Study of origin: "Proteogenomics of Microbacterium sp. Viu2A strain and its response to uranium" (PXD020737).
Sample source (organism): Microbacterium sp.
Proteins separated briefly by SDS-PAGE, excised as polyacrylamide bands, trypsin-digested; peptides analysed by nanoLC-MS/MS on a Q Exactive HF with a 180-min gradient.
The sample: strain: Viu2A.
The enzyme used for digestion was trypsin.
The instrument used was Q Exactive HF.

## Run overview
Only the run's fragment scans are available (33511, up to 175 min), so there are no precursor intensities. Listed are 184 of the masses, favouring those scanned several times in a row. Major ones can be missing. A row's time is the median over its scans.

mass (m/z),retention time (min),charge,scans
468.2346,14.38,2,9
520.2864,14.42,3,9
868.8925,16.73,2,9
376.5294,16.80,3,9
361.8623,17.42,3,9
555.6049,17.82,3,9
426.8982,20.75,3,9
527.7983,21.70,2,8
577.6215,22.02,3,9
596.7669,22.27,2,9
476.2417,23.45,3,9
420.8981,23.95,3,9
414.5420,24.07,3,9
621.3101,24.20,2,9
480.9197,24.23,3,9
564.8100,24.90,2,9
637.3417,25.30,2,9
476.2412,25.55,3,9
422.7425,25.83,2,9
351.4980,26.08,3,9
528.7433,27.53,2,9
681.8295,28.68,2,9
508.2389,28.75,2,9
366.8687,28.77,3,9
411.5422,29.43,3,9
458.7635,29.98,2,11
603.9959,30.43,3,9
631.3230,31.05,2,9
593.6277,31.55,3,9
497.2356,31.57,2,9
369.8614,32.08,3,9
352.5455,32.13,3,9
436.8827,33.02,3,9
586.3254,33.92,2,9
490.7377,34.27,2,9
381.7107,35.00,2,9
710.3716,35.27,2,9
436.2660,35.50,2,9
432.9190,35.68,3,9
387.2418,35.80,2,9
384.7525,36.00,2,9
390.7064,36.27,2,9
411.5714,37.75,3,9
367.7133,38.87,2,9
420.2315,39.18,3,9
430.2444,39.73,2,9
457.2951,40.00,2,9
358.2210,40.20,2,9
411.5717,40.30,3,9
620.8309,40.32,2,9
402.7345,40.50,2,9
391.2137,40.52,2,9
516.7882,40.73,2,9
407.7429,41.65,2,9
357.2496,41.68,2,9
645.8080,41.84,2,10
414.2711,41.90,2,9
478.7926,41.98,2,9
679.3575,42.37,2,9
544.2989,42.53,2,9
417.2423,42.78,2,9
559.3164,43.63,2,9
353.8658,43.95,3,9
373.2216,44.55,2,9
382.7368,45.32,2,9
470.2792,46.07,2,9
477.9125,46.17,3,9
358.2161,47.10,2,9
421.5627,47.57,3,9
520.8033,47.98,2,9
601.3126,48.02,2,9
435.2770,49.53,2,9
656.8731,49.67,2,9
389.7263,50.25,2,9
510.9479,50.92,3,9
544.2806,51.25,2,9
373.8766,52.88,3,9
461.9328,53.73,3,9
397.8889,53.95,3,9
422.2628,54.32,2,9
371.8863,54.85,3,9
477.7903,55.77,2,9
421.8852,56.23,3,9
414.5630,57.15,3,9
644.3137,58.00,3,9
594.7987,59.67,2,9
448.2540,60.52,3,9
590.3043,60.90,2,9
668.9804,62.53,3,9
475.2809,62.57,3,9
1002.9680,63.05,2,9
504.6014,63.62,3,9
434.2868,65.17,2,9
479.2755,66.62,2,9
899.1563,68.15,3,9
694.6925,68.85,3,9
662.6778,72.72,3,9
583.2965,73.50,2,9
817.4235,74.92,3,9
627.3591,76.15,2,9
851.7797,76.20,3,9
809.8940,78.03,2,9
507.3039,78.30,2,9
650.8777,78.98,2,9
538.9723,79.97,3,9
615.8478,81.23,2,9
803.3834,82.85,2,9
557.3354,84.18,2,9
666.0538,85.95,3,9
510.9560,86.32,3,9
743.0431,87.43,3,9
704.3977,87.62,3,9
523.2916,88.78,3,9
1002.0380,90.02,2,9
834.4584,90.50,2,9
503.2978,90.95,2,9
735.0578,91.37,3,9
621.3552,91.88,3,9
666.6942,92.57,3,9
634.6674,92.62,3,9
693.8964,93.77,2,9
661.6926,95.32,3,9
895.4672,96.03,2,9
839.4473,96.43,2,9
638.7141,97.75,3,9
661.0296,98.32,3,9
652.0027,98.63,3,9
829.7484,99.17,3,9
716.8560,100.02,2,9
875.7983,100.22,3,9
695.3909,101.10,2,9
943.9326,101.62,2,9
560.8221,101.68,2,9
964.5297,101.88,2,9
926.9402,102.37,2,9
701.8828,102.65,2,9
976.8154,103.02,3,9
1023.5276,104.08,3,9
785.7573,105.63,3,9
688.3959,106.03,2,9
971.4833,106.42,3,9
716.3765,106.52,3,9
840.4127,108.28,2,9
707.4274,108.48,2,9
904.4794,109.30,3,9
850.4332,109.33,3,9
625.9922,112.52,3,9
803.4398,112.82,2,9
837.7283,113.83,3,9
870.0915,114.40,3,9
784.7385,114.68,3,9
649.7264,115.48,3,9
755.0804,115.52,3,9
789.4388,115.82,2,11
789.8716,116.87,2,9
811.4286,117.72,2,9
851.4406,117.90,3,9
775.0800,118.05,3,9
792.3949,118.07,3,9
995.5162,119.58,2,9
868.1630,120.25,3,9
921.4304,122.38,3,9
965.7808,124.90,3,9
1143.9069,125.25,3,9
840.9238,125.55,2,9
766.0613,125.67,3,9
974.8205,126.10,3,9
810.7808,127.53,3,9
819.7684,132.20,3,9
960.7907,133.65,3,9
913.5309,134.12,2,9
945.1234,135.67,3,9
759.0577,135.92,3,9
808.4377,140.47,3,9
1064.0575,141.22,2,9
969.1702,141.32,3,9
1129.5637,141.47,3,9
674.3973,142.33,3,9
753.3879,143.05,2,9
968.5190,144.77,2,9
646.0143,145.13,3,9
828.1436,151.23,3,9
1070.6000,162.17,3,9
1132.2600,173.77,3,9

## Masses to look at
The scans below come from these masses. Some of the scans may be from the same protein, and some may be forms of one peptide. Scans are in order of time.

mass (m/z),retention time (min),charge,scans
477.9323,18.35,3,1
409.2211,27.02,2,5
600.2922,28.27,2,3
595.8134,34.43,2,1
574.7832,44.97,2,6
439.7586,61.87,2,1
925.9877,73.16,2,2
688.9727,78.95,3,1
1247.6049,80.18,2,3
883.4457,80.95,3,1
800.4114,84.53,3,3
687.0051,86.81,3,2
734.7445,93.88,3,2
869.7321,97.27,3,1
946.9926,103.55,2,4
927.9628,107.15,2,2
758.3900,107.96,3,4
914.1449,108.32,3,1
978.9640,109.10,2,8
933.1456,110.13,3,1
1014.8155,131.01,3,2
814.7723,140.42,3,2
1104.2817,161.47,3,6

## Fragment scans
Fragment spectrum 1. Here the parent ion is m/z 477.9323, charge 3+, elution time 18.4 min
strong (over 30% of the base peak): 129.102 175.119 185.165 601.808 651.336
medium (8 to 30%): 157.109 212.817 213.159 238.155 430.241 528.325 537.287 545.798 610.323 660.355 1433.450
Ion assignments: 157.109 y1-H2O, 175.119 y1, 185.165 a2, 213.159 b2, 430.241 y4, 537.287 y9-NH3²⁺, 545.798 y9²⁺, 601.808 y10-NH3²⁺, 610.323 y10²⁺, 651.336 y11-NH3²⁺
Shortlist:
1) IVEYANRRPSAR 0.90

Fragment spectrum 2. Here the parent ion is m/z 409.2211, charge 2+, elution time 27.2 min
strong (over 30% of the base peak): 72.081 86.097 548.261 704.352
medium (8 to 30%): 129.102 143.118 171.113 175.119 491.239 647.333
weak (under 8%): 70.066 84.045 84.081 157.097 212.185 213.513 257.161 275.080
Ion assignments: 72.081 V immonium, 86.097 L/I immonium, 129.102 int(GV-CO), 143.118 a2, 157.097 int(GV), 171.113 b2, 175.119 y1, 257.161 y2-NH3, 275.080 int(GGC[Carbamidomethyl]), 491.239 y4, 548.261 y5, 647.333 y6, 704.352 y7
Shortlist:
1) LGVGGC[Carbamidomethyl]VR 0.99

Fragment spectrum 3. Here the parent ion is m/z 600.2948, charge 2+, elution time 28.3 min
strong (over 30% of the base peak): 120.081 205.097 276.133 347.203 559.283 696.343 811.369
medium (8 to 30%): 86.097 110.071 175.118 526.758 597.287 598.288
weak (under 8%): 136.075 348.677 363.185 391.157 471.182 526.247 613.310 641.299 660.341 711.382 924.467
Ion assignments: 86.097 L/I immonium, 110.071 H immonium, 120.081 F immonium, 175.118 y1, 205.097 b2, 276.133 b3, 347.203 y3, 348.677 y6²⁺, 526.758 y10²⁺, 559.283 y5, 613.310 a6, 641.299 b6, 696.343 y6, 811.369 y7, 924.467 y8
Shortlist:
1) FGAIDHPDTAR 0.99

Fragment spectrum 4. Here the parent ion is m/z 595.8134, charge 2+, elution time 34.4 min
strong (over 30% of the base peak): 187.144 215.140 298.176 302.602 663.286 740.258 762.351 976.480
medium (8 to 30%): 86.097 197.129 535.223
Ion assignments: 86.097 L/I immonium, 187.144 a2, 197.129 b2-H2O, 215.140 b2, 298.176 b3-H2O, 535.223 y5, 663.286 y7, 762.351 y8, 976.480 y10
Shortlist:
1) ITTIVGANGC[Carbamidomethyl]GK 0.90

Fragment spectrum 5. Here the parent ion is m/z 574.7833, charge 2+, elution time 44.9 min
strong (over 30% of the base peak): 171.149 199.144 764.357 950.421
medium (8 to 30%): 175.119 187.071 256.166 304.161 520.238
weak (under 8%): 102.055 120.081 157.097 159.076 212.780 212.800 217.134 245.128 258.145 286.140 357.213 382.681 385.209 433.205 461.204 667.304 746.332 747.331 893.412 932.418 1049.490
Ion assignments: 102.055 E immonium, 120.081 F immonium, 157.097 int(VG), 159.076 int(GE-CO), 171.149 a2, 175.119 y1, 187.071 int(GE), 199.144 b2, 217.134 int(PF-CO), 245.128 int(PF), 256.166 b3, 286.140 int(VGE), 304.161 y2, 357.213 a4, 382.681 y6²⁺, 385.209 b4, 433.205 y3, 461.204 int(EPFS), 520.238 y4, 667.304 y5, 747.331 y6-NH3, 764.357 y6, 932.418 y8-H2O, 950.421 y8, 1049.490 y9
Shortlist:
1) VVGEPFSEER 0.99

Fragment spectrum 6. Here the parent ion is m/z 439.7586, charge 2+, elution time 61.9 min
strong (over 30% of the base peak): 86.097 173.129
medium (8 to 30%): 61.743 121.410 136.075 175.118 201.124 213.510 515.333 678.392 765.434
Ion assignments: 86.097 L/I immonium, 136.075 Y immonium, 173.129 a2, 175.118 y1, 201.124 b2, 515.333 y4, 678.392 y5, 765.434 y6
Shortlist:
1) LSYNILR 0.99

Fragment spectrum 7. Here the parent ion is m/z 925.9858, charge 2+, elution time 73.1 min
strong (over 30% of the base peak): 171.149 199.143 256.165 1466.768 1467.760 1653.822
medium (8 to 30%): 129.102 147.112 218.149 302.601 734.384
Compared with scan 5, the neutral mass is about 702.40 Da heavier. The peaks in common include scan 5's b2 and b3. Shifted by that mass: scan 5's y6 to 1466.768 (y13 here).
Ion assignments: 129.102 y1-H2O, 147.112 y1, 171.149 a2, 199.143 b2, 218.149 y2, 256.165 b3, 1466.768 y13
Shortlist:
1) VVGEPFSEERYGIGLAK 0.90

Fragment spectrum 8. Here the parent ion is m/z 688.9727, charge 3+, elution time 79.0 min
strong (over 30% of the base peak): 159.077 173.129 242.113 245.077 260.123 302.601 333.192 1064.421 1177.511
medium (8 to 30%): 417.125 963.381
Ion assignments: 159.077 b2, 242.113 b3-H2O, 245.077 int(DE), 260.123 b3, 333.192 y2, 417.125 int(DEDG), 963.381 y7, 1064.421 y8, 1177.511 y9
Shortlist:
1) TGTVDEDGILTC[Carbamidomethyl]SMHDWK 0.90

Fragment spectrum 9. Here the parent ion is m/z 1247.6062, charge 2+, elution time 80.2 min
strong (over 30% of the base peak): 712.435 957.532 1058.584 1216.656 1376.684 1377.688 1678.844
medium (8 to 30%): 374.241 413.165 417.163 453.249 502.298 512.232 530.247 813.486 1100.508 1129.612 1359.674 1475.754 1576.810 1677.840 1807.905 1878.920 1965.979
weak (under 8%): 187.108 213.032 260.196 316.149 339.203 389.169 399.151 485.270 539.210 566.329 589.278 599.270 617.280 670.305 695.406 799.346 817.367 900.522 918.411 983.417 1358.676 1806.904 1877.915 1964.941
Ion assignments: 187.108 b2, 260.196 y2, 316.149 int(DLS), 339.203 int(PIQ), 374.241 y3, 389.169 a4, 399.151 b4-H2O, 417.163 b4, 453.249 int(PIQN), 485.270 y4-NH3, 502.298 y4, 512.232 b5-H2O, 530.247 b5, 566.329 int(PIQNI), 599.270 b6-H2O, 617.280 b6, 670.305 b7-H2O, 695.406 y6-NH3, 712.435 y6, 799.346 b8-H2O, 813.486 y7, 817.367 b8, 900.522 y8, 918.411 b9, 957.532 y9, 1058.584 y10, 1100.508 b11-H2O, 1129.612 y11, 1216.656 y12, 1358.676 y13-H2O, 1359.674 y13-NH3, 1376.684 y13, 1377.688 y13 13C, 1475.754 y14, 1576.810 y15, 1677.840 y16, 1678.844 y16 13C, 1806.904 y17, 1877.915 y18, 1964.941 y19
Shortlist:
1) SVDDLSAETTVC[Carbamidomethyl]SATGSTPIQNIK 0.99

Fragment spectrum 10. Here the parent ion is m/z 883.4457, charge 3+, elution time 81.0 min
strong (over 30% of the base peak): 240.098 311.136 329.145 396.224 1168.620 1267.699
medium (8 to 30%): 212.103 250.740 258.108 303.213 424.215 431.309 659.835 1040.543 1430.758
Ion assignments: 240.098 b2-H2O, 258.108 b2, 303.213 y2, 311.136 b3-H2O, 329.145 b3, 424.215 b4-H2O, 431.309 y3, 1168.620 y10, 1267.699 y11, 1430.758 y12
Shortlist:
1) EQAIVNGDIDYYVGTYSITDKRK 0.90

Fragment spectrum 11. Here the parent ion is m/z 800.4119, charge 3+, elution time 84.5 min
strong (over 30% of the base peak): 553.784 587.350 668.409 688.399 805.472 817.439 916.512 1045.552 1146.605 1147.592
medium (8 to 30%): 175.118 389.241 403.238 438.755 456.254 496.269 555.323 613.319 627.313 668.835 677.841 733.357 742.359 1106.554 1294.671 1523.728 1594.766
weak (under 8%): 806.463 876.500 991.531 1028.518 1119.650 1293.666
Ion assignments: 175.118 y1, 403.238 b7²⁺, 438.755 b8²⁺, 456.254 b4, 496.269 b9²⁺, 553.784 b10²⁺, 555.323 b5, 587.350 y5, 627.313 b11²⁺, 668.409 b6, 668.835 b12-H2O²⁺, 677.841 b12²⁺, 688.399 y6, 733.357 b13-H2O²⁺, 742.359 b13²⁺, 805.472 b7, 817.439 y7, 876.500 b8, 916.512 y8, 991.531 b9, 1028.518 y9-NH3, 1045.552 y9, 1106.554 b10, 1146.605 y10, 1293.666 y11, 1294.671 y11 13C, 1523.728 y13, 1594.766 y14
Shortlist:
1) AIRDVLHADDFTEVETPTLTR 0.99

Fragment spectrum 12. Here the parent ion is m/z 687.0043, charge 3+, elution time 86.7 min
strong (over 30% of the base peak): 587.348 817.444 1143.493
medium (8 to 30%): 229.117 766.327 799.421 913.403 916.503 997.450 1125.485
Compared with scan 11, the neutral mass is about 340.22 Da lighter. Shared peaks include that scan's y5, y7 and y8. Moved by the same mass: that scan's b10 to 766.327 (b7 here).
Ion assignments: 229.117 int(EV), 587.348 y5, 766.327 b7, 799.421 y7-H2O, 817.444 y7, 913.403 b8, 916.503 y8, 1125.485 b10-H2O, 1143.493 b10
Shortlist:
1) DVLHADDFTEVETPTLTR 0.90

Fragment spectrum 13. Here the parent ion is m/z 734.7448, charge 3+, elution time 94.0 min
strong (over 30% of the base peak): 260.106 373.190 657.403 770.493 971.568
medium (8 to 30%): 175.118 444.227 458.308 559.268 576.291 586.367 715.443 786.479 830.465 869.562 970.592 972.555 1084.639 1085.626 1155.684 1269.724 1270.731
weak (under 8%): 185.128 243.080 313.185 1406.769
Ion assignments: 175.118 y1, 185.128 int(LA), 243.080 b2-NH3, 260.106 b2, 313.185 int(QLA), 373.190 b3, 444.227 b4, 576.291 int(PGVHNA), 715.443 y7, 786.479 y8, 830.465 y17²⁺, 971.568 y10, 1084.639 y11, 1155.684 y12, 1269.724 y13, 1406.769 y14
Shortlist:
1) MQLAVPGVHNAINAAGAVTVLR 0.99
Another precursor seems to contribute: KTDDVAGDGTTTATVLAQALVR (3+, m/z 735.05): 458.308 y4, 559.268 b5, 586.367 y5, 657.403 y6

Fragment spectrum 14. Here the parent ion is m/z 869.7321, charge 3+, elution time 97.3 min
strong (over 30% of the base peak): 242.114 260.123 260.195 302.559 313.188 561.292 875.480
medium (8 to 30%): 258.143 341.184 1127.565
Ion assignments: 242.114 b3-H2O, 258.143 int(GTV), 260.123 b3, 260.195 y2, 341.184 b4-H2O, 561.292 y4, 875.480 y6, 1127.565 y8
Shortlist:
1) TGTVDEDGILTC[Carbamidomethyl]SMHDWKWDLK 0.60

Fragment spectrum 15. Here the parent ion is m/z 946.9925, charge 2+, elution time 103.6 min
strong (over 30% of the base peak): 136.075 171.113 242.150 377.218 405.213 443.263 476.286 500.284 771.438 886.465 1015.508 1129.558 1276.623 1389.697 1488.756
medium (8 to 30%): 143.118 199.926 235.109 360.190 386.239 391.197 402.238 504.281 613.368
Ion assignments: 136.075 Y immonium, 143.118 a2, 171.113 b2, 235.109 int(AY), 242.150 b3, 377.218 y9-H2O²⁺, 386.239 y4, 405.213 b4, 443.263 y5, 476.286 a5, 500.284 y6, 504.281 b5, 613.368 y7, 771.438 y9, 886.465 y10, 1015.508 y11, 1129.558 y12, 1276.623 y13, 1389.697 y14, 1488.756 y15
Shortlist:
1) GLAYVLFNEDGTLGGPAAK 0.99

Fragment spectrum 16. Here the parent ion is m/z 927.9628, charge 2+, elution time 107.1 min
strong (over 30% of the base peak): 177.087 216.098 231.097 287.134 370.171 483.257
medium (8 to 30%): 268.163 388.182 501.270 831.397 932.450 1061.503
Ion assignments: 177.087 y2, 216.098 b2, 231.097 int(TE), 287.134 b3, 370.171 b4-H2O, 388.182 b4, 483.257 b5-H2O, 501.270 b5
Shortlist:
1) SQATLPSYFGPTVTEVSA 0.90

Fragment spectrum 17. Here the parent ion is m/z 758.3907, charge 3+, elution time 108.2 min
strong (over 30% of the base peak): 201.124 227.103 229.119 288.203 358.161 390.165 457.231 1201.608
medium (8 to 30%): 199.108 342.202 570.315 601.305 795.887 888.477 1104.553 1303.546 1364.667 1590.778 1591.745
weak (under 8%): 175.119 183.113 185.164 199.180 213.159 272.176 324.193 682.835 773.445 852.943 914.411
Ion assignments: 175.119 y1, 185.164 int(VL-CO), 199.108 int(PT), 201.124 a2, 213.159 int(VL), 227.103 int(PE), 229.119 b2, 288.203 y2, 324.193 int(IEV-H2O), 342.202 int(IEV), 358.161 b3, 390.165 int(PEY), 457.231 b4, 570.315 b5, 601.305 y10²⁺, 682.835 y11²⁺, 773.445 y6, 795.887 y13²⁺, 888.477 y7, 1104.553 y9, 1201.608 y10, 1364.667 y11, 1590.778 y13
Shortlist:
1) DIEVLLPEYPTDDLEKDIR 0.99

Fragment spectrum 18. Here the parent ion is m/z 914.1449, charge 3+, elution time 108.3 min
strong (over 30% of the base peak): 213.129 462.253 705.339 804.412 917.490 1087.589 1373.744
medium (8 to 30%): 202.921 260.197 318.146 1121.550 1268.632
Ion assignments: 260.197 y2, 318.146 int(GPY), 462.253 y4, 705.339 y7, 804.412 b7, 917.490 y9, 1087.589 y11, 1121.550 b10, 1268.632 b11, 1373.744 y14
Shortlist:
1) KEQISFAGPYFVTGQGLLVGADSDIK 0.90

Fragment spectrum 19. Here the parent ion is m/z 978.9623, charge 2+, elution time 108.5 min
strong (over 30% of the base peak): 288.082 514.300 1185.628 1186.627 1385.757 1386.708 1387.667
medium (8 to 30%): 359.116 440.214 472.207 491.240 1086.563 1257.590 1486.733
Ion assignments: 288.082 b3, 359.116 b4, 472.207 b5, 491.240 y5, 1257.590 y11
Shortlist:
1) GDDALVEYFNTQLTDGAK 0.90

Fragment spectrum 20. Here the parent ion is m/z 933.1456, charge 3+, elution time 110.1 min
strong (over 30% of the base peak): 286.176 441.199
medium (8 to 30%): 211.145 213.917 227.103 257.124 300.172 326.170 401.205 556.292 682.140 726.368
Ion assignments: 211.145 int(PI), 227.103 int(PE), 257.124 int(QQ), 286.176 y3, 300.172 b2, 326.170 int(PEV), 401.205 y4, 441.199 int(PEVD), 556.292 b4, 726.368 y7
Shortlist:
1) IWQQIFDNNLGASGVKATQPEVDPIG 0.60

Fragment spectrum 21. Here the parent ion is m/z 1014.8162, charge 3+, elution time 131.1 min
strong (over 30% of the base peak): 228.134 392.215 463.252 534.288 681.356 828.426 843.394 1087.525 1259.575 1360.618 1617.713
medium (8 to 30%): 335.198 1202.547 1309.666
Ion assignments: 228.134 b2, 335.198 y3, 392.215 y4, 463.252 y5, 534.288 y6, 681.356 y7, 828.426 y8, 843.394 b8, 1087.525 y10, 1202.547 y11, 1259.575 y12, 1360.618 y13, 1617.713 y16
Shortlist:
1) NLSEAEQAGLAELVGAETGDC[Carbamidomethyl]VFFAAGSTK 0.90

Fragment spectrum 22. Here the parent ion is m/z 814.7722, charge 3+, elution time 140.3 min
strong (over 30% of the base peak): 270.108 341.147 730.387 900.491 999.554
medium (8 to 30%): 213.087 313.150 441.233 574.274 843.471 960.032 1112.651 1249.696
Ion assignments: 213.087 int(PD), 270.108 int(PDG), 341.147 int(PDGA), 441.233 int(PTEL), 730.387 y8, 843.471 y9, 900.491 y10, 999.554 y11, 1112.651 y12, 1249.696 y13
Shortlist:
1) ALPDGAPTELVEHLVGIGEAVAAGR 0.90

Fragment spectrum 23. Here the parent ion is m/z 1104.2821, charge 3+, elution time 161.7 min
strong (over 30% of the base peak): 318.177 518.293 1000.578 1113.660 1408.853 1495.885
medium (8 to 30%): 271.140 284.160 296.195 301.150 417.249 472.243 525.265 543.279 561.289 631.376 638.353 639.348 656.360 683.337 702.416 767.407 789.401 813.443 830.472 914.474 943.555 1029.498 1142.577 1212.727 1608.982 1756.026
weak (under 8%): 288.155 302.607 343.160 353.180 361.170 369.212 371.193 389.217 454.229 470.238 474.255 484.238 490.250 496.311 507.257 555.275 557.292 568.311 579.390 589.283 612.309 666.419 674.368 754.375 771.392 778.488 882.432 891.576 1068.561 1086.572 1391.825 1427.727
Ion assignments: none made
Shortlist: no reliable match

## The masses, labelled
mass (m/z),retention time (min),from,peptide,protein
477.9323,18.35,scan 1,IVEYANRRPSAR,gdhA
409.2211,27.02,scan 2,LGVGGC[Carbamidomethyl]VR,"Iron-sulfur cluster-binding protein, RIESKE family (A0A4Y4B5T9)"
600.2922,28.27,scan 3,FGAIDHPDTAR,purL
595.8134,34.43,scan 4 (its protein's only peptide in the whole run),ITTIVGANGC[Carbamidomethyl]GK,ABC transporter ATP-binding protein (A0ACD4B6V6) (rests on one peptide)
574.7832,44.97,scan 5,VVGEPFSEER,ABC transporter substrate-binding protein (A0A4Y4B383)
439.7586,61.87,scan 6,LSYNILR,hisS
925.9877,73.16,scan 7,VVGEPFSEERYGIGLAK,ABC transporter substrate-binding protein (A0A4Y4B383)
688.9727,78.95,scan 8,TGTVDEDGILTC[Carbamidomethyl]SMHDWK,"Iron-sulfur cluster-binding protein, RIESKE family (A0A4Y4B5T9)"
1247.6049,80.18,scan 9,SVDDLSAETTVC[Carbamidomethyl]SATGSTPIQNIK,ABC transporter substrate-binding protein (A0A4Y4B383)
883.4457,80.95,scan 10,EQAIVNGDIDYYVGTYSITDKRK,ABC transporter substrate-binding protein (A0A4Y4B383)
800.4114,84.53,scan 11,AIRDVLHADDFTEVETPTLTR,aspS
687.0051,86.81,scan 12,DVLHADDFTEVETPTLTR,aspS
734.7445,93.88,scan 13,MQLAVPGVHNAINAAGAVTVLR,murC
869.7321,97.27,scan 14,TGTVDEDGILTC[Carbamidomethyl]SMHDWKWDLK (uncertain),"Iron-sulfur cluster-binding protein, RIESKE family (A0A4Y4B5T9), if the peptide is right"
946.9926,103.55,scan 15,GLAYVLFNEDGTLGGPAAK,aspS
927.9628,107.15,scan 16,SQATLPSYFGPTVTEVSA,purL
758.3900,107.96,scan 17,DIEVLLPEYPTDDLEKDIR,"Iron-sulfur cluster-binding protein, RIESKE family (A0A4Y4B5T9)"
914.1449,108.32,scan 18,KEQISFAGPYFVTGQGLLVGADSDIK,ABC transporter substrate-binding protein (A0A4Y4B383)
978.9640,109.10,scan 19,GDDALVEYFNTQLTDGAK,ABC transporter substrate-binding protein (A0A4Y4B383)
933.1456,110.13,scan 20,IWQQIFDNNLGASGVKATQPEVDPIG (uncertain),"ABC transporter substrate-binding protein (A0A4Y4B383), if the peptide is right"
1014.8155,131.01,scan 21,NLSEAEQAGLAELVGAETGDC[Carbamidomethyl]VFFAAGSTK,aspS
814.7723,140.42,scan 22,ALPDGAPTELVEHLVGIGEAVAAGR,hisS
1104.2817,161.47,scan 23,not assigned,-

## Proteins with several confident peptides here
- Scans 2, 8 and 17: 3 peptides of Iron-sulfur cluster-binding protein, RIESKE family (F6W70_08500, A0A4Y4B5T9, Microbacterium maritypicum). These scans cover residues 77-95, 349-356 and 475-492 of its 525 residues. Scan 14 may belong here too.
- Scans 3 and 16: 2 peptides of Phosphoribosylformylglycinamidine synthase subunit PurL (purL, A0AAJ5VBL7, Microbacterium maritypicum). These scans cover residues 155-165 and 759-776 of its 776 residues.
- Scans 5, 7, 9, 10, 18 and 19: 6 peptides of ABC transporter substrate-binding protein (F6W70_15615, A0A4Y4B383, Microbacterium maritypicum). These scans cover residues 125-196 and 245-279 of its 305 residues. Scan 20 may belong here too.
- Scans 6 and 22: 2 peptides of Histidine--tRNA ligase (hisS, A0A4Y4BCP7, Microbacterium maritypicum). These scans cover residues 62-68 and 253-277 of its 425 residues.
- Scans 11, 12, 15 and 21: 4 peptides of Aspartate--tRNA ligase (aspS, A0ACD4B8C9, Microbacterium maritypicum). These scans cover residues 149-169 and 344-392 of its 593 residues.